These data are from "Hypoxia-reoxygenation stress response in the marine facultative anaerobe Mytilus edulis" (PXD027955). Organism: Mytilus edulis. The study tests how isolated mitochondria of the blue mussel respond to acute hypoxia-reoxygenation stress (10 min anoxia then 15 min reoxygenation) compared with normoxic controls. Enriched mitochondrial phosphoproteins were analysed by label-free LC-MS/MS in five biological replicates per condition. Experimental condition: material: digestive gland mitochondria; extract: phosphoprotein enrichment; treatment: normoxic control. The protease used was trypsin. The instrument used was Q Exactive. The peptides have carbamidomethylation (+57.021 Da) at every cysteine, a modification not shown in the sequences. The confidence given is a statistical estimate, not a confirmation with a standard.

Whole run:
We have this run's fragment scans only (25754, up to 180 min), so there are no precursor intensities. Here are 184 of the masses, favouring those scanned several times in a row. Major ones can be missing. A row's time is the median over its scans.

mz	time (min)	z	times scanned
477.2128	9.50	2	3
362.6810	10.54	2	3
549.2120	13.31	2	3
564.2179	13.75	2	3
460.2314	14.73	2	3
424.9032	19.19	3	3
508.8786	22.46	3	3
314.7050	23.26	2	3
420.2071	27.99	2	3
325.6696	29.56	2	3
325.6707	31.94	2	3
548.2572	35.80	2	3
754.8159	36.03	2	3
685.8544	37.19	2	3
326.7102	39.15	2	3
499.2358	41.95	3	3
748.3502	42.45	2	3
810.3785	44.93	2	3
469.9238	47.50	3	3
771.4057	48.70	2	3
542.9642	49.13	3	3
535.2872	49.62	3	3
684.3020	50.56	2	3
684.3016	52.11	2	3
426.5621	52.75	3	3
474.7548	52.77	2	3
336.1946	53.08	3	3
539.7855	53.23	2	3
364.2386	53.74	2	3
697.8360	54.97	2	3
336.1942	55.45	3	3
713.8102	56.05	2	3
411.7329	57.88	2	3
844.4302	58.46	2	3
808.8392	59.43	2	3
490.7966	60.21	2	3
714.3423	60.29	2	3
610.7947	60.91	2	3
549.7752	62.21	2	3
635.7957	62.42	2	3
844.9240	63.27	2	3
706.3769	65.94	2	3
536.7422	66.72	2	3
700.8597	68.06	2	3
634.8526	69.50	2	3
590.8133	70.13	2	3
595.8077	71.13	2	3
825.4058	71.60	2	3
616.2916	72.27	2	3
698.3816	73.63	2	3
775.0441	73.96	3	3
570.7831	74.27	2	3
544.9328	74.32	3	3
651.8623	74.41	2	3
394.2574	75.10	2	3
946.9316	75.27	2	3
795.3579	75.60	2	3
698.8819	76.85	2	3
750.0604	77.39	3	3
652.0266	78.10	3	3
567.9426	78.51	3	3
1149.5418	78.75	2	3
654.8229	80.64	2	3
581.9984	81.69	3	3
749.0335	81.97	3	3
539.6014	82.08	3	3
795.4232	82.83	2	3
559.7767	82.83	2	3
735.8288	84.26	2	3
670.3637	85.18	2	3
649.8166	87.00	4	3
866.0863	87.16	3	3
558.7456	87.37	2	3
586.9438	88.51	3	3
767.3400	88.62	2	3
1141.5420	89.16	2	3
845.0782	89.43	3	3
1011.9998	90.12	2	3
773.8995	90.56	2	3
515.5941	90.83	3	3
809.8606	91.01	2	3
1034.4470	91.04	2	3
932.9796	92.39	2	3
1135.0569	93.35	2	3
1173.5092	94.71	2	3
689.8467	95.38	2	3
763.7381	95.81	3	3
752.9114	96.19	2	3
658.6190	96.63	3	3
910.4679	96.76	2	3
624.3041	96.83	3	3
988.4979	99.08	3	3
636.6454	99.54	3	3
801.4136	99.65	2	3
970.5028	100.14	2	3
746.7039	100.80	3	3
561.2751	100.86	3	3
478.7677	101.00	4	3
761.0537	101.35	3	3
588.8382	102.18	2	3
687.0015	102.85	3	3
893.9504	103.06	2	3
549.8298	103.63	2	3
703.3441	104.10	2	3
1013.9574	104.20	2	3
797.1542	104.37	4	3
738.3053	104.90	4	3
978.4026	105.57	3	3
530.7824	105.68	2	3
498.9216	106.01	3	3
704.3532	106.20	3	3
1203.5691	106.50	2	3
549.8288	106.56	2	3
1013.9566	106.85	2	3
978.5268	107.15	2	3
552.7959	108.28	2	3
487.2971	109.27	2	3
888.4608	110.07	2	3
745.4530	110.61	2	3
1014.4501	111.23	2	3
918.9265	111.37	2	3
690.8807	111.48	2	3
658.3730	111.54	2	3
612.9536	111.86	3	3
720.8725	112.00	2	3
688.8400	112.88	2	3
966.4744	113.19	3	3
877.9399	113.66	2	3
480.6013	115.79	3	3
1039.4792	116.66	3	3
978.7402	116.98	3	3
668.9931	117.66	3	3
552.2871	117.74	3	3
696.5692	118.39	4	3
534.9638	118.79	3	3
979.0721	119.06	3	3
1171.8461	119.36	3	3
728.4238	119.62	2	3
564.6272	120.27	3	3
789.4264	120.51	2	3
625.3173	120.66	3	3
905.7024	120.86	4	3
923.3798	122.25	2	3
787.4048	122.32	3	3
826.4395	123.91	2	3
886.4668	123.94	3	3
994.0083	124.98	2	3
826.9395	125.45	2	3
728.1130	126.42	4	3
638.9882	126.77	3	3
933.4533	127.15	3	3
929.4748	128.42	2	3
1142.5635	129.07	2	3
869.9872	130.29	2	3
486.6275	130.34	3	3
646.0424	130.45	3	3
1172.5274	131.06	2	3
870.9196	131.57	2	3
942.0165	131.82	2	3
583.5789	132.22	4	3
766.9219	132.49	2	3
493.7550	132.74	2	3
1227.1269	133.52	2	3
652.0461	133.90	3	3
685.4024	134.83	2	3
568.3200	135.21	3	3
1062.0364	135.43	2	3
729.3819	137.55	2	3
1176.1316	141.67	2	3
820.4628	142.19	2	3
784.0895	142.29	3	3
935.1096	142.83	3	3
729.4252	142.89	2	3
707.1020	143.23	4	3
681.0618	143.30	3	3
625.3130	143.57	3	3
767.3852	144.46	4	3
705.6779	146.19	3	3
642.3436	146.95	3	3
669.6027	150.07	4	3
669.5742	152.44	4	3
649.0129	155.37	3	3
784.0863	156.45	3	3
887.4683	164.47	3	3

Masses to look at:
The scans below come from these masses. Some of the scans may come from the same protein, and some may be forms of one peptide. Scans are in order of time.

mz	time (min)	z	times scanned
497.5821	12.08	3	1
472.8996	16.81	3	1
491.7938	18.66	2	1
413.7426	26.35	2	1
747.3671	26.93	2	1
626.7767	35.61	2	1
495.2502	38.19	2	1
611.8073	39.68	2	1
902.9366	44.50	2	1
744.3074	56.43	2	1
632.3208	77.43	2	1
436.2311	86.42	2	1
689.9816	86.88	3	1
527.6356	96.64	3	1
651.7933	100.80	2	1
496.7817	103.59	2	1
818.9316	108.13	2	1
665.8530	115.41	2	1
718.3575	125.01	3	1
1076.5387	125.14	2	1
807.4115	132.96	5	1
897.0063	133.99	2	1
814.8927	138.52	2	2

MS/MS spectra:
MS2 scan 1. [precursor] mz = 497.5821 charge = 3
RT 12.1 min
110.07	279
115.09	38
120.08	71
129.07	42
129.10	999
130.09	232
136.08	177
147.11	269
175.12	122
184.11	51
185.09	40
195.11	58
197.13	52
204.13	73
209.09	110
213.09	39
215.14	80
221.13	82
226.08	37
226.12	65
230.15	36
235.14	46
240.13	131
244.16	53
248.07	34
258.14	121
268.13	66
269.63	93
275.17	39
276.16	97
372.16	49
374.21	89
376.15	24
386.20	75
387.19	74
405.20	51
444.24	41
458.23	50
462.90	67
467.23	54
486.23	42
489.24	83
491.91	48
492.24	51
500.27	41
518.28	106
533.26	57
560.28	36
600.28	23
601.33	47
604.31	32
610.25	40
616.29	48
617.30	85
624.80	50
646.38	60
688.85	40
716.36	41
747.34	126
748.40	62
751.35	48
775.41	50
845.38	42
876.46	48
Fragment annotation: 147.11: y1, 276.16: y2, 405.20: y3, 518.28: y4, 646.38: y5, 775.41: y6, 876.46: y7, 560.28: y9(2+), 624.80: y10(2+), 688.85: y11(2+), 486.23: b4, 845.38: b7, 129.10: y1-18, 130.09: y1-17, 258.14: y2-18, 387.19: y3-18, 500.27: y4-18, 616.29: y10-17(2+), 226.12: b2-17, 458.23: a4, 491.91: precursor-17(3+), 492.24: precursor-17(3+) iso1
Leading candidate: NKENETEKIEEK, 0.99

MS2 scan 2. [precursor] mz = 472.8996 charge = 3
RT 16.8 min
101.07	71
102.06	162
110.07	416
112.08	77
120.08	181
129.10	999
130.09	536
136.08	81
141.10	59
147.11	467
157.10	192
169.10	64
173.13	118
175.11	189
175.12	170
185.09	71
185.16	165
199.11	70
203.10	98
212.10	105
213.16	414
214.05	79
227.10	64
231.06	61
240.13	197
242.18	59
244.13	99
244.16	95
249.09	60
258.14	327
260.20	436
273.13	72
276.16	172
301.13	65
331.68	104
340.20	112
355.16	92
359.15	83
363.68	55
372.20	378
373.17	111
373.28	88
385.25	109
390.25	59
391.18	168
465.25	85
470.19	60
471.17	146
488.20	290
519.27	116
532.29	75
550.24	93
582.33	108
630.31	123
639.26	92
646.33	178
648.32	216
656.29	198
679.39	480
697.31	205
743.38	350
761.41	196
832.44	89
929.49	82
Fragment annotation: 147.11: y1, 276.16: y2, 391.18: y3, 519.27: y4, 648.32: y5, 761.41: y6, 832.44: y7, 929.49: y8, 465.25: y8(2+), 244.13: b2, 359.15: b3, 488.20: b4, 656.29: b6, 129.10: y1-18, 130.09: y1-17, 258.14: y2-18, 373.17: y3-18, 630.31: y5-18, 743.38: y6-18, 372.20: y6-18(2+), 227.10: b2-17, 470.19: b4-18, 471.17: b4-17, 639.26: b6-17, 141.10: internal-PA-28, 169.10: internal-PA, 231.06: internal-DD, 102.06: immonium E
Leading candidate: KDDEPAIEKDEK, 0.99

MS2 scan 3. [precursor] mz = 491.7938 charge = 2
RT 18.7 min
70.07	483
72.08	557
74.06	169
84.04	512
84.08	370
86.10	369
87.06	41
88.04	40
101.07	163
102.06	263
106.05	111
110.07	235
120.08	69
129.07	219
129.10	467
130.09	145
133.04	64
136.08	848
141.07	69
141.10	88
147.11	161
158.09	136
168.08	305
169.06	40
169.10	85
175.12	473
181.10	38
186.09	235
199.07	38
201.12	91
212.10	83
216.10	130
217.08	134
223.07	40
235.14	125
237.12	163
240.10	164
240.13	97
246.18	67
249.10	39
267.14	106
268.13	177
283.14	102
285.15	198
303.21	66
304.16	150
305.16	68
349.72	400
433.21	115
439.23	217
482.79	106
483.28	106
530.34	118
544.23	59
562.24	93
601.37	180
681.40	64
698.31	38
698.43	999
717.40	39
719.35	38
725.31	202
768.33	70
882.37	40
Fragment annotation: 175.12: y1, 303.21: y2, 530.34: y4, 601.37: y5, 698.43: y6, 349.72: y6(2+), 186.09: b2, 285.15: b3, 681.40: y6-17, 168.08: b2-18, 169.06: b2-17, 267.14: b3-18, 268.13: b3-17, 101.07: a1, 158.09: a2, 482.79: precursor-18(2+), 483.28: precursor-17(2+), 141.10: internal-PA-28, 169.10: internal-PA, 283.14: internal-PAN, 70.07: immonium P, 72.08: immonium V, 84.04: immonium Q-17, 84.08: immonium K-17, 86.10: immonium L/I, 87.06: immonium N
Leading candidate: QGVPANLKR, 0.99

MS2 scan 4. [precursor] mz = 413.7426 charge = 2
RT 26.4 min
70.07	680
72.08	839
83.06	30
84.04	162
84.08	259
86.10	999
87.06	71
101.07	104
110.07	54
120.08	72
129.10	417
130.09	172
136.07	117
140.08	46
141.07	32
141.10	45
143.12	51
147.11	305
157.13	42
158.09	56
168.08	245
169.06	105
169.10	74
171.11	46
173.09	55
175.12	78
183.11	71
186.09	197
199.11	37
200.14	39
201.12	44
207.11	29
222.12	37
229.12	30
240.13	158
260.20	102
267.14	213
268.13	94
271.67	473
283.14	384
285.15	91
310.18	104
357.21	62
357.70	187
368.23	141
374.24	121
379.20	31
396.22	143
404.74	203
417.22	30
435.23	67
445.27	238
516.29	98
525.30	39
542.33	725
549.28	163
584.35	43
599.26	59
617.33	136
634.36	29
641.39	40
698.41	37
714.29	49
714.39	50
Compared with scan 3, the neutral mass is about 156.10 Da lighter. The peaks in common include scan 3's b2 and b3. Shifted by that mass, divided by the ion's charge: that scan's y2 to 147.11 (y1 here), y4 to 374.24 (y3 here), y5 to 445.27 (y4 here), y6 to 542.33 (y5 here), y6(2+) to 271.67 (y5(2+) here).
Fragment annotation: 147.11: y1, 260.20: y2, 374.24: y3, 445.27: y4, 542.33: y5, 271.67: y5(2+), 641.39: y6, 698.41: y7, 186.09: b2, 285.15: b3, 129.10: y1-18, 130.09: y1-17, 357.21: y3-17, 525.30: y5-17, 168.08: b2-18, 169.06: b2-17, 267.14: b3-18, 268.13: b3-17, 435.23: b5-18, 549.28: b6-18, 101.07: a1, 158.09: a2, 404.74: precursor-18(2+), 141.10: internal-PA-28, 169.10: internal-PA, 283.14: internal-PAN, 396.22: internal-PANL, 70.07: immonium P, 72.08: immonium V, 84.04: immonium Q-17, 84.08: immonium K-17, 86.10: immonium L/I, 87.06: immonium N
Leading candidate: QGVPANLK, 0.99
Looks chimeric with: LPTVNQR/2 at m/z 414.24, with 175.12: y1, 417.22: y3, 516.29: y4, 617.33: y5, 714.39: y6

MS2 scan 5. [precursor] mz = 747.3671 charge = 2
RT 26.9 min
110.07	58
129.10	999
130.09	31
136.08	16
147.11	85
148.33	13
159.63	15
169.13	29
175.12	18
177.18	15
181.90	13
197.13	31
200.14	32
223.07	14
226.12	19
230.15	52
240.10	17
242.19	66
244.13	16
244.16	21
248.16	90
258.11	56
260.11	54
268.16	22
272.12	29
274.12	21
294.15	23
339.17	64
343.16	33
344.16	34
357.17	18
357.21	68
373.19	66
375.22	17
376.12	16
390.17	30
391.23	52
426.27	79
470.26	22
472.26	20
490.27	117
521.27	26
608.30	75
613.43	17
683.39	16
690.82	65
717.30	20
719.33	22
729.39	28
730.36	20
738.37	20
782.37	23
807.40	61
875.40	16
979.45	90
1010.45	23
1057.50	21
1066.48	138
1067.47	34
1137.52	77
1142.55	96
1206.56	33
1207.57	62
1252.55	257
Fragment annotation: 147.11: y1, 248.16: y2, 521.27: y4, 608.30: y5, 807.40: y7, 979.45: y9, 1066.48: y10, 1137.52: y11, 1252.55: y12, 690.82: y13(2+), 242.19: b2, 357.21: b3, 129.10: y1-18, 130.09: y1-17, 230.15: y2-18, 719.33: y6-17
Leading candidate: LKDASGDAQSCITK, 0.99

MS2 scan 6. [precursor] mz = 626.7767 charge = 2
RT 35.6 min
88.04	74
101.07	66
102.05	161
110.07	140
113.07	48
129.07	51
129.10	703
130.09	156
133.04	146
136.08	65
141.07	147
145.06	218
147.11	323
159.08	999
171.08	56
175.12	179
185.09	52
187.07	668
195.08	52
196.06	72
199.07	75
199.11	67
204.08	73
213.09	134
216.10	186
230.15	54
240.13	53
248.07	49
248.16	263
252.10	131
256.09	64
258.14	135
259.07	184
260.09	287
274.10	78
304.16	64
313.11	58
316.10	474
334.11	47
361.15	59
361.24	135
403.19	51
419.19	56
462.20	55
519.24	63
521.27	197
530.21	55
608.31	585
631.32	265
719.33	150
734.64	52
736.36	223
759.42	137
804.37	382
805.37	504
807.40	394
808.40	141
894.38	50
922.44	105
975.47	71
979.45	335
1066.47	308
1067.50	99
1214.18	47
Against scan 5, this peptide measures about 241.18 Da lighter. The peaks in common include scan 5's y1, y2, y4, y5, y7, y9 and y10.
Fragment annotation: 147.11: y1, 248.16: y2, 361.24: y3, 521.27: y4, 608.31: y5, 736.36: y6, 807.40: y7, 922.44: y8, 979.45: y9, 1066.47: y10, 187.07: b2, 274.10: b3, 129.10: y1-18, 130.09: y1-17, 230.15: y2-18, 719.33: y6-17, 256.09: b3-18, 313.11: b4-18, 88.04: a1, 159.08: a2, 145.06: internal-SG, 216.10: internal-QS, 248.07: internal-SC, 260.09: internal-SGD, 361.15: internal-SCI, 462.20: internal-SCIT, 101.07: immonium Q, 133.04: immonium C(cam)
Leading candidate: DASGDAQSCITK, 0.99

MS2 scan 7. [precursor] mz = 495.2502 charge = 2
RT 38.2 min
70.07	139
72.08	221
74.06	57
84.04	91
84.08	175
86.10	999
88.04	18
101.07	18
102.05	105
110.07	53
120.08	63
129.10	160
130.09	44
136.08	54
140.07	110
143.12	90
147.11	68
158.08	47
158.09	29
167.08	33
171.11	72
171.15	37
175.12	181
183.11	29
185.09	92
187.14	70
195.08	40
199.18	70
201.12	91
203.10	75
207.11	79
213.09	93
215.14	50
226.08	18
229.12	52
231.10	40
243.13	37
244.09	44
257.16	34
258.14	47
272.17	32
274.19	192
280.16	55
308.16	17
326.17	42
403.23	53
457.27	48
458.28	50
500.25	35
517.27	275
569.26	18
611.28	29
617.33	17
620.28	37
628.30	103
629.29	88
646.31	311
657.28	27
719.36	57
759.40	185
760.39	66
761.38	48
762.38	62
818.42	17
Fragment annotation: 175.12: y1, 274.19: y2, 403.23: y3, 517.27: y4, 646.31: y5, 759.40: y6, 231.10: b2, 158.09: y1-17, 257.16: y2-17, 500.25: y4-17, 628.30: y5-18, 629.29: y5-17, 213.09: b2-18, 326.17: b3-18, 569.26: b5-18, 102.05: a1, 203.10: a2, 187.14: internal-TL-28, 201.12: internal-EV-28, 215.14: internal-TL, 226.08: internal-EN-18, 229.12: internal-EV, 243.13: internal-LE, 244.09: internal-EN, 72.08: immonium V, 74.06: immonium T, 84.04: immonium E-18, 86.10: immonium L/I
Leading candidate: ETLENEVR, 0.99

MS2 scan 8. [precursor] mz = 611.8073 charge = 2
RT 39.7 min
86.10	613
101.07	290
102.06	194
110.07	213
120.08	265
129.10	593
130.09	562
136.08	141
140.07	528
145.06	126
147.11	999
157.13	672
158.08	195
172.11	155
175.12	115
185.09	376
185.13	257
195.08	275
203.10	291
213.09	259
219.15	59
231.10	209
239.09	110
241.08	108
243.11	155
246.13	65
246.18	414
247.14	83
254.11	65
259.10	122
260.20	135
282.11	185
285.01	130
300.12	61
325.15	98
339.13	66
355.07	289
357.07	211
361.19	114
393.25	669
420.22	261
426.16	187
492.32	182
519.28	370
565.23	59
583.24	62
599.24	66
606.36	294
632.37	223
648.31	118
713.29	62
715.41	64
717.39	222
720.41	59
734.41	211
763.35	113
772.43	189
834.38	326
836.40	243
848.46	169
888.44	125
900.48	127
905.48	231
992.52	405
Fragment annotation: 147.11: y1, 246.18: y2, 393.25: y3, 492.32: y4, 606.36: y5, 734.41: y6, 848.46: y7, 905.48: y8, 992.52: y9, 231.10: b2, 129.10: y1-18, 130.09: y1-17, 717.39: y6-17, 888.44: y8-17, 213.09: b2-18, 300.12: b3-18, 599.24: b6-18, 713.29: b7-18, 102.06: a1, 203.10: a2, 259.10: internal-SGN, 361.19: internal-NVF, 101.07: immonium Q, 120.08: immonium F
Leading candidate: ETSGNQNVFVK, 0.99

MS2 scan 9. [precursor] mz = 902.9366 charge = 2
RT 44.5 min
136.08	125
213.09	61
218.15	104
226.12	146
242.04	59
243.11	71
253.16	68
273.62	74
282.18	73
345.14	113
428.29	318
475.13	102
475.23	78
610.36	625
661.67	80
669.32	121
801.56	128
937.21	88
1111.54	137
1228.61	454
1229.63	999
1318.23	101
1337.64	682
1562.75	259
Fragment annotation: 610.36: y5, 1111.54: y11, 1337.64: y13, 669.32: y13(2+), 1562.75: y15, 243.11: b2
Leading candidate: NQPQPEASGGNDPIPQR, 0.90

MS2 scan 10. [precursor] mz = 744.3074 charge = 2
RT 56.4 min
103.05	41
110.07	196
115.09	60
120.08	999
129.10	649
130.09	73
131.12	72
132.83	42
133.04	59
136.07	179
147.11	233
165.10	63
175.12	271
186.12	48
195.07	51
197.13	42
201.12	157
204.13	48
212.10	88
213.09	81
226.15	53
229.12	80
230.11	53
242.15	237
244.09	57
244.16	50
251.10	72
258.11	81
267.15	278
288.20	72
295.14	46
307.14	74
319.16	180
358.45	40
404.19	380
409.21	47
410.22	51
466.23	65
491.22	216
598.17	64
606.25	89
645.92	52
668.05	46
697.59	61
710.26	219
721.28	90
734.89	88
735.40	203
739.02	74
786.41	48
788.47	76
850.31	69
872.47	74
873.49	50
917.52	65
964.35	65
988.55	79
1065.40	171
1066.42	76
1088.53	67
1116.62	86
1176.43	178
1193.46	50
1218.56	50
Fragment annotation: 147.11: y1, 307.14: y2, 404.19: y3, 491.22: y4, 606.25: y5, 721.28: y6, 850.31: y7, 964.35: y8, 1065.40: y9, 1193.46: y10, 295.14: b2, 129.10: y1-18, 130.09: y1-17, 1176.43: y10-17, 1066.42: b9-18, 267.15: a2, 120.08: immonium F, 133.04: immonium C(cam)
Leading candidate: FFQTNEDDSPCK, 0.99

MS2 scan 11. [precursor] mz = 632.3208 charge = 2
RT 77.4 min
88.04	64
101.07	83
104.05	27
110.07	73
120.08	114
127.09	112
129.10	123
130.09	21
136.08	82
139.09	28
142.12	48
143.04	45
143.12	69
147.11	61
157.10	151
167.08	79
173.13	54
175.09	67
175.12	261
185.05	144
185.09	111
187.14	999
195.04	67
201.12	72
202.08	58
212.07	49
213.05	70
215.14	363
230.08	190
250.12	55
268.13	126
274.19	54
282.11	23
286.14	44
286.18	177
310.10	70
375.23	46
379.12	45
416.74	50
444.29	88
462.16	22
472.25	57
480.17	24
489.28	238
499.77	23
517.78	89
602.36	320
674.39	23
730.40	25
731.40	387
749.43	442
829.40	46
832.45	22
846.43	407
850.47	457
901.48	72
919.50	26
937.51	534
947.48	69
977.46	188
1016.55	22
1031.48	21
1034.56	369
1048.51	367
Fragment annotation: 175.12: y1, 274.19: y2, 375.23: y3, 489.28: y4, 602.36: y5, 749.43: y6, 850.47: y7, 937.51: y8, 1034.56: y9, 517.78: y9(2+), 230.08: b2, 472.25: y4-17, 416.74: y7-18(2+), 919.50: y8-18, 1016.55: y9-18, 212.07: b2-18, 213.05: b2-17, 310.10: b3-17, 88.04: a1, 202.08: a2, 157.10: internal-PS-28, 167.08: internal-PS-18, 173.13: internal-TV-28, 185.09: internal-PS, 201.12: internal-TV, 268.13: internal-PST-18, 286.14: internal-PST, 120.08: immonium F
Leading candidate: DNPSTFINTVR, 0.99

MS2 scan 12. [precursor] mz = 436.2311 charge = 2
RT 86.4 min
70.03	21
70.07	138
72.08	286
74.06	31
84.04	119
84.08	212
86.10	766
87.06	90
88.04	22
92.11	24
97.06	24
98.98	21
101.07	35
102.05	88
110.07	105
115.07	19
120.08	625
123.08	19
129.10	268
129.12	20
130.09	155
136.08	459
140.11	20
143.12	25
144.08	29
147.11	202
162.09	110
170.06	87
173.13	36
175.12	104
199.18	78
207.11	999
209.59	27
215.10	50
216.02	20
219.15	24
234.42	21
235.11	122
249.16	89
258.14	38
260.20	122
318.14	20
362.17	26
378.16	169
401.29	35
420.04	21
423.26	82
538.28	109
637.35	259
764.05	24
Fragment annotation: 147.11: y1, 260.20: y2, 423.26: y3, 538.28: y4, 637.35: y5, 235.11: b2, 129.10: y1-18, 130.09: y1-17, 207.11: a2, 215.10: internal-VD, 378.16: internal-VDY, 72.08: immonium V, 84.08: immonium K-17, 86.10: immonium L/I, 88.04: immonium D, 120.08: immonium F, 136.08: immonium Y
Leading candidate: SFVDYIK, 0.99

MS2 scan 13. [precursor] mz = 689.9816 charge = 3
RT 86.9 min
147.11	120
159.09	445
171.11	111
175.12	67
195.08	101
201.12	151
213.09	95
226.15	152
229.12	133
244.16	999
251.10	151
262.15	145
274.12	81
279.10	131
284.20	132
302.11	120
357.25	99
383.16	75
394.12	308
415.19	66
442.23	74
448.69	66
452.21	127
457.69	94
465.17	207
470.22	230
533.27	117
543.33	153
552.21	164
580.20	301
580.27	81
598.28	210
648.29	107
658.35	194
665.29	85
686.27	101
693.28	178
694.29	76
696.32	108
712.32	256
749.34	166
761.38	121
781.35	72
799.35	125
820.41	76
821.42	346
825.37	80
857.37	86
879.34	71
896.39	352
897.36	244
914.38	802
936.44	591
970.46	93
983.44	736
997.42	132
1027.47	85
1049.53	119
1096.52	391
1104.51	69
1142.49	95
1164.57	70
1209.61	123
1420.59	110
Fragment annotation: 175.12: y1, 262.15: y2, 696.32: y6, 825.37: y7, 997.42: y9, 857.37: b8, 970.46: b9
Leading candidate: GSPHYDSLLVGDEGYVDSR isolated at M+2, 0.80

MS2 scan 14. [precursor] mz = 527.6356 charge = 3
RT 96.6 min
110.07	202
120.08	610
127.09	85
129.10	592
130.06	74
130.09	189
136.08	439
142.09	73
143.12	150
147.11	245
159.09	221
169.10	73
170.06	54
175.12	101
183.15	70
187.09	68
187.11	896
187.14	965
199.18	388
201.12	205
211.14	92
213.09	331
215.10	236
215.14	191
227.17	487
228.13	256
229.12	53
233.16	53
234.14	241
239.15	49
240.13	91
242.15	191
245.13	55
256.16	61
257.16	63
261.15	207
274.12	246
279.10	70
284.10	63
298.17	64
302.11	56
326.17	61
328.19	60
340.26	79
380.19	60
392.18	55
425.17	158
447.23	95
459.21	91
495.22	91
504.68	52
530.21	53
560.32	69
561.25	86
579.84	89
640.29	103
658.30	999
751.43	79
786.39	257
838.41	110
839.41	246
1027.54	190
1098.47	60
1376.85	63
Fragment annotation: 147.11: y1, 234.14: y2, 561.25: y5, 658.30: y6, 786.39: y7, 1027.54: y9, 215.10: b2, 328.19: b3, 129.10: y1-18, 130.09: y1-17, 640.29: y6-18, 187.11: a2, 340.26: internal-ILL, 425.17: internal-PPDD
Leading candidate: DVILLLQKPPDDSK, 0.99

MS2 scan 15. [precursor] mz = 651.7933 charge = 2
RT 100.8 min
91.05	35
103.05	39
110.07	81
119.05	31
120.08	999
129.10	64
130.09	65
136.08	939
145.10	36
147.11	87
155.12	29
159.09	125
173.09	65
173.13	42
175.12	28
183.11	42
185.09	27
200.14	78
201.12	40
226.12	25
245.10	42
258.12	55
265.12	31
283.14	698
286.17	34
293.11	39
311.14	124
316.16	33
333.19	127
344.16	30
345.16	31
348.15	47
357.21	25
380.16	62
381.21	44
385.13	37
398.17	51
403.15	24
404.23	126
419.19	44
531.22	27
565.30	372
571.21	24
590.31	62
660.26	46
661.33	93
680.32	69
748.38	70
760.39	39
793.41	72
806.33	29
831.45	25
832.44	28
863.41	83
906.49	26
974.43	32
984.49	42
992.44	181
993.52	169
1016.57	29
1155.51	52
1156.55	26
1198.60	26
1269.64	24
Fragment annotation: 147.11: y1, 333.19: y2, 404.23: y3, 590.31: y4, 748.38: y6, 863.41: y7, 992.44: y8, 1155.51: y9, 311.14: b2, 129.10: y1-18, 130.09: y1-17, 316.16: y2-17, 974.43: y8-18, 283.14: a2, 258.12: internal-AW, 265.12: internal-YE-28, 293.11: internal-YE, 345.16: internal-SAW, 403.15: internal-EDSA, 120.08: immonium F, 136.08: immonium Y, 159.09: immonium W
Leading candidate: FYEDSAWAWK, 0.99
Looks chimeric with: FYSLLDPSYAK/2 at m/z 652.33, with 381.21: y3, 398.17: b3, 565.30: y5, 680.32: y6, 793.41: y7, 906.49: y8, 993.52: y9

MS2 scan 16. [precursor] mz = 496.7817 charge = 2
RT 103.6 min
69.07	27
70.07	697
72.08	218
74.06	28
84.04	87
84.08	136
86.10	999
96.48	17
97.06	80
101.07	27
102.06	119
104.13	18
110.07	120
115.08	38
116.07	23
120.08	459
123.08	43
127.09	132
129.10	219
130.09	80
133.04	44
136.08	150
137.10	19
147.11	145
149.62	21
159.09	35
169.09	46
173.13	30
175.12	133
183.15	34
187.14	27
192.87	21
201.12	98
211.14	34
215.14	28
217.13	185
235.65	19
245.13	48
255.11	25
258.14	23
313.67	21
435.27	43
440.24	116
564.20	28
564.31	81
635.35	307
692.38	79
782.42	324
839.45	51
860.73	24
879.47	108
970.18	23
Fragment annotation: 175.12: y1, 635.35: y5, 782.42: y6, 879.47: y7, 440.24: y7(2+), 211.14: b2, 183.15: a2, 173.13: internal-SI-28, 201.12: internal-SI, 217.13: internal-PF-28, 245.13: internal-PF, 70.07: immonium P, 86.10: immonium L/I, 120.08: immonium F, 136.08: immonium Y
Leading candidate: IPFYSIPR, 0.35

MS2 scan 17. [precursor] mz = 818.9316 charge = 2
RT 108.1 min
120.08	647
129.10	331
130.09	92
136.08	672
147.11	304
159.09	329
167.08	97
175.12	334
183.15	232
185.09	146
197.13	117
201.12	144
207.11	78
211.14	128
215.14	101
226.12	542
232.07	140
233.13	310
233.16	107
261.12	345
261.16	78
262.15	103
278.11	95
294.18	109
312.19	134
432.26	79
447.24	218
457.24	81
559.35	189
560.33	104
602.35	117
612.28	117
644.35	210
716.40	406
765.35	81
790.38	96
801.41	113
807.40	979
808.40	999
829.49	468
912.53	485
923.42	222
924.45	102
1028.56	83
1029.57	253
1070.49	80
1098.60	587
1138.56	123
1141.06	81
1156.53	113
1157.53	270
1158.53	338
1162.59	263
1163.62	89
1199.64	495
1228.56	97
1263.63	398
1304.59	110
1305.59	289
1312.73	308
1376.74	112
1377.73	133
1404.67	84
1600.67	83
Fragment annotation: 175.12: y1, 262.15: y2, 432.26: y4, 602.35: y6, 716.40: y7, 829.49: y8, 1162.59: y10, 1263.63: y11, 1376.74: y12, 261.12: b2, 912.53: y9-64, 1098.60: y10-64, 1199.64: y11-64, 1312.73: y12-64, 457.24: b4-18, 233.13: a2, 294.18: internal-PLT-18, 312.19: internal-PLT, 136.08: immonium Y, 159.09: immonium W
Leading candidate: YPLTWM[Oxidation]INGIAVSR, 0.99

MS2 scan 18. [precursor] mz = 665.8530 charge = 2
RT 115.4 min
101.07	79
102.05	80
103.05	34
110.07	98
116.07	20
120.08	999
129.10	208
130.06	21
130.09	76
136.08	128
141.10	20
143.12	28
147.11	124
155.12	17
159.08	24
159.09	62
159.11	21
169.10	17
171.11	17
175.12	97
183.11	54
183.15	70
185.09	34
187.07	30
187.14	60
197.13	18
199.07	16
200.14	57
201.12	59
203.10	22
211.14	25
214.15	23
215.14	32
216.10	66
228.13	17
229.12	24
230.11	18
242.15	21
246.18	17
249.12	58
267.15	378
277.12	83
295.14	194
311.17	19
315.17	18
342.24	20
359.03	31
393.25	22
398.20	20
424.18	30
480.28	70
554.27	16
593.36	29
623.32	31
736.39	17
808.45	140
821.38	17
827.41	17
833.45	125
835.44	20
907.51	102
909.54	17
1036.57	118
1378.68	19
Fragment annotation: 147.11: y1, 246.18: y2, 393.25: y3, 480.28: y4, 593.36: y5, 808.45: y7, 907.51: y8, 1036.57: y9, 295.14: b2, 424.18: b3, 129.10: y1-18, 130.09: y1-17, 267.15: a2, 183.11: internal-LS-18, 201.12: internal-LS, 214.15: internal-QL-28, 216.10: internal-SQ, 229.12: internal-EV, 242.15: internal-QL, 249.12: internal-FE-28, 277.12: internal-FE, 315.17: internal-VSQ, 101.07: immonium Q, 102.05: immonium E, 120.08: immonium F
Leading candidate: FFEVSQLSFVK, 0.99

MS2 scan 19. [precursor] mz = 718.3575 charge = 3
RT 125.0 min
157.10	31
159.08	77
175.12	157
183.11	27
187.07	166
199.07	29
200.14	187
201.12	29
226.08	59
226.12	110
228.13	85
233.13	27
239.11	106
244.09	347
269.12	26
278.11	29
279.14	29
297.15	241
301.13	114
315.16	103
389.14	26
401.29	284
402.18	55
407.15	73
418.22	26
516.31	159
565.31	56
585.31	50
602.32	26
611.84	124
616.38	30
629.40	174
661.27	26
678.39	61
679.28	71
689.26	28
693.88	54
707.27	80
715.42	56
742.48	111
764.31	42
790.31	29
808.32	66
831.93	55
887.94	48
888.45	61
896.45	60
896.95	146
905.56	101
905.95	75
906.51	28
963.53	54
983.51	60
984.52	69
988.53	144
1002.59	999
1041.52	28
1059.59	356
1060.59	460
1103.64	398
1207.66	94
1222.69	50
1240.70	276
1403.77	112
Fragment annotation: 175.12: y1, 401.29: y3, 516.31: y4, 629.40: y5, 742.48: y6, 1002.59: y8, 1103.64: y9, 1240.70: y10, 1403.77: y11, 905.95: y14(2+), 187.07: b2, 244.09: b3, 1222.69: y10-18, 611.84: y10-18(2+), 693.88: y11-17(2+), 896.95: y14-18(2+), 226.08: b3-18, 159.08: a2, 157.10: internal-GV, 239.11: internal-HT, 301.13: internal-YH, 402.18: internal-YHT, 602.32: internal-PYLID
Leading candidate: ADGVEN[Deamidated]YYHTPYLIDLIR, 0.90

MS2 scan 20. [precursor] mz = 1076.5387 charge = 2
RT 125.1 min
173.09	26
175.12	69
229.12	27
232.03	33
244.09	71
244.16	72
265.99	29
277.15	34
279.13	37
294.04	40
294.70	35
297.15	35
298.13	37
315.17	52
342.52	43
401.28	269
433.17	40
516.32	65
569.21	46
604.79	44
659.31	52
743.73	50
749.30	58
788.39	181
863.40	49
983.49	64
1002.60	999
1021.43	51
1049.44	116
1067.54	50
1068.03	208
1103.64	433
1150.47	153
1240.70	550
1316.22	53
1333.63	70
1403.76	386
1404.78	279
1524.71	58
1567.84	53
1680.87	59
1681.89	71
Against scan 19, the neutral mass is about 0.99 Da lighter. The peaks in common include scan 19's b3, y1, y3, y4, y8, y9, y10 and y11.
Fragment annotation: 175.12: y1, 401.28: y3, 516.32: y4, 1002.60: y8, 1103.64: y9, 1240.70: y10, 1403.76: y11, 1680.87: y13, 983.49: y16(2+), 244.09: b3, 749.30: b7, 1049.44: b9, 1150.47: b10, 569.21: b6-17, 1021.43: a9, 1067.54: precursor-18(2+), 1068.03: precursor-17(2+), 229.12: internal-VE, 277.15: internal-YL
Leading candidate: ADGVENYYHTPYLIDLIR, 0.99

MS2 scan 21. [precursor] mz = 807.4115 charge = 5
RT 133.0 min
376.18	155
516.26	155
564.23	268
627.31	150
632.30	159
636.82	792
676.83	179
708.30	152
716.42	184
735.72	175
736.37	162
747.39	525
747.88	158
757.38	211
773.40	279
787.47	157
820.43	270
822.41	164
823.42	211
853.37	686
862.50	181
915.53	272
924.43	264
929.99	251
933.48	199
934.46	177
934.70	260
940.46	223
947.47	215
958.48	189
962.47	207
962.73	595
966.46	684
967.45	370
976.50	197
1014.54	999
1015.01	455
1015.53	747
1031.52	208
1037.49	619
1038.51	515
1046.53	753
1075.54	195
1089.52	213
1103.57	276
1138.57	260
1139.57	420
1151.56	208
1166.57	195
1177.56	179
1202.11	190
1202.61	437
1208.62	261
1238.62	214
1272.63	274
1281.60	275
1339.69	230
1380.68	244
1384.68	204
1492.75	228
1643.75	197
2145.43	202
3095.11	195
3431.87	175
Fragment annotation: 376.18: y3, 708.30: y6, 934.46: y8, 1031.52: y9, 516.26: y9(2+), 1272.63: y12, 636.82: y12(2+), 1046.53: y19(2+), 735.72: y20(3+), 1384.68: y25(2+), 1037.49: b9, 757.38: y7-64
Leading candidate: LALTEEEHNILSDVFDLPDRPPEKPSGPLLM[Oxidation]NANDK isolated at M+2, 0.80; else LALTEEEHN[Deamidated]ILSDVFDLPDRPPEKPSGPLLM[Oxidation]NANDK isolated at M+1, 0.10

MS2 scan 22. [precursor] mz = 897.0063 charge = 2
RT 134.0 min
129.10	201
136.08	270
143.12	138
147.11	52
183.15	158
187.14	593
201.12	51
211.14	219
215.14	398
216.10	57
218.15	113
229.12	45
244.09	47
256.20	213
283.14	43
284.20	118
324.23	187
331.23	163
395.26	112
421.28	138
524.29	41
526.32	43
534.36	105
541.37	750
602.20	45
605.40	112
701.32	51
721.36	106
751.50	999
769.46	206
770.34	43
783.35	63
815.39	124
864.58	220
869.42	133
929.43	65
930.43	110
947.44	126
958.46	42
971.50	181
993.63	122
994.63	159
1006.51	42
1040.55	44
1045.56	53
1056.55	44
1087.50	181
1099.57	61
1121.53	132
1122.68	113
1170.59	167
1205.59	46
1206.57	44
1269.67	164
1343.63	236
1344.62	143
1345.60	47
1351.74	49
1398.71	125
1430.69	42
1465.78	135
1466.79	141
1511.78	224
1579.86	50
Fragment annotation: 147.11: y1, 218.15: y2, 331.23: y3, 541.37: y5, 751.50: y7, 864.58: y8, 993.63: y9, 1122.68: y10, 1465.78: y13, 215.14: b2, 129.10: y1-18, 201.12: y2-17, 783.35: b7-17, 1121.53: b10-18, 187.14: a2, 183.15: internal-IP-28, 211.14: internal-IP, 216.10: internal-NE-28, 229.12: internal-LD, 244.09: internal-NE, 324.23: internal-IPL, 395.26: internal-PLLA, 421.28: internal-IPLP, 534.36: internal-PLPLL, 605.40: internal-PLPLLA, 1466.79: y13 iso1
Leading candidate: TILDNNEEIPLPLLAK, 0.99

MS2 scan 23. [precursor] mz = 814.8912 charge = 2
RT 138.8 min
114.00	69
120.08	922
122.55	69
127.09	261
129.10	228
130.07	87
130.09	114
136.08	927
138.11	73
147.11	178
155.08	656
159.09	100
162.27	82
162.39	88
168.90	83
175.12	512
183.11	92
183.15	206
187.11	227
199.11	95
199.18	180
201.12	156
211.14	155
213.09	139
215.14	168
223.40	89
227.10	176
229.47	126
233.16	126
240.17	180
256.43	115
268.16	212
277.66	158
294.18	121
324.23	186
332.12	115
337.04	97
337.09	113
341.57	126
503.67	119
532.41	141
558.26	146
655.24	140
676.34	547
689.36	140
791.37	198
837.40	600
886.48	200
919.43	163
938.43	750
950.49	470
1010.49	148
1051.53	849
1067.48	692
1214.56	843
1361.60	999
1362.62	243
Fragment annotation: 175.12: y1, 676.34: y5, 791.37: y6, 938.43: y7, 1067.48: y8, 1214.56: y9, 1361.60: y10, 155.08: b2, 268.16: b3, 127.09: a2, 240.17: a3, 183.15: internal-PI-28, 211.14: internal-PI, 120.08: immonium F
Leading candidate: GPIFFEFDMEQIR, 0.99

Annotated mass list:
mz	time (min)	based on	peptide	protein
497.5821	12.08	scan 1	NKENETEKIEEK	Kinesin-like protein unc-104 (A0A8S3UQA0)
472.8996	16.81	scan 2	KDDEPAIEKDEK	Sperm-associated antigen 17 (A0A8S3TML4)
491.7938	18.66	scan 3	QGVPANLKR	CD109 (A0A8S3PUP2)
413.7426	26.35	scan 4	QGVPANLK	CD109 (A0A8S3PUP2)
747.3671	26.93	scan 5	LKDASGDAQSCITK	CD109 (A0A8S3PUP2)
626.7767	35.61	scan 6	DASGDAQSCITK	CD109 (A0A8S3PUP2)
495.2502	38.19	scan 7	ETLENEVR	Sperm-associated antigen 17 (A0A8S3TML4)
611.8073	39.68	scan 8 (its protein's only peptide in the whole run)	ETSGNQNVFVK	Retinol dehydrogenase 11,Dehydrogenase/reductase SDR family member 13,Retinol dehydrogenase 12,Retinol dehydrogenase 13,Retinol dehydrogenase 14 (A0A8S3R934) (rests on one peptide)
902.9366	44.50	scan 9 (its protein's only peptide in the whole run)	NQPQPEASGGNDPIPQR	non-specific serine/threonine protein kinase (A0A8S3PSU3) (rests on one peptide)
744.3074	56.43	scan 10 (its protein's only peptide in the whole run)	FFQTNEDDSPCK	Conserved oligomeric Golgi complex subunit 3 (A0A8S3QR21) (rests on one peptide)
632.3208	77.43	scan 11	DNPSTFINTVR	CD109 (A0A8S3PUP2)
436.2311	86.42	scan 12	SFVDYIK	Kinesin-like protein unc-104 (A0A8S3UQA0)
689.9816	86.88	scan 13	GSPHYDSLLVGDEGYVDSR isolated at M+2 (uncertain)	CD109 (A0A8S3PUP2), if the peptide is right
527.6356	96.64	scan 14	DVILLLQKPPDDSK	Sperm-associated antigen 17 (A0A8S3TML4)
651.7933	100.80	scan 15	FYEDSAWAWK	CD109 (A0A8S3PUP2)
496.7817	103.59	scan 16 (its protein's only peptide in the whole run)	IPFYSIPR (only a guess)	Uncharacterized protein (A0A8S3RP92), if the peptide is right (rests on one peptide)
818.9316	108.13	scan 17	YPLTWM[Oxidation]INGIAVSR	CD109 (A0A8S3PUP2)
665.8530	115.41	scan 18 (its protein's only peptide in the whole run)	FFEVSQLSFVK	PLD1_2 (A0A8S3UJQ0) (rests on one peptide)
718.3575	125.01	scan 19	ADGVEN[Deamidated]YYHTPYLIDLIR	CD109 (A0A8S3PUP2)
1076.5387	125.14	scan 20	ADGVENYYHTPYLIDLIR	CD109 (A0A8S3PUP2)
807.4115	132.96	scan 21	LALTEEEHNILSDVFDLPDRPPEKPSGPLLM[Oxidation]NANDK isolated at M+2 (uncertain)	Sperm-associated antigen 17 (A0A8S3TML4)
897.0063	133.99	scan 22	TILDNNEEIPLPLLAK	Sperm-associated antigen 17 (A0A8S3TML4)
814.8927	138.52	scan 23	GPIFFEFDMEQIR	CD109 (A0A8S3PUP2)

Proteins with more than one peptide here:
- Scans 1 and 12: 2 peptides of Kinesin-like protein unc-104 (MEDL_56568, A0A8S3UQA0). These scans cover residues 928-934 and 1295-1306 of its 1537 residues.
- Scans 2, 7, 14, 21 and 22: 5 peptides of Sperm-associated antigen 17 (MEDL_44342, A0A8S3TML4). These scans cover residues 73-80, 105-120, 261-272, 297-310 and 474-509 of its 1317 residues.
- Scans 3, 4, 5, 6, 11, 15, 17, 19, 20 and 23: 9 peptides of CD109 (MEDL_2887, A0A8S3PUP2). These scans cover residues 322-334, 720-729, 748-761, 897-914, 1130-1143, 1208-1218 and 1439-1447 of its 1558 residues. Scan 13 may belong here too.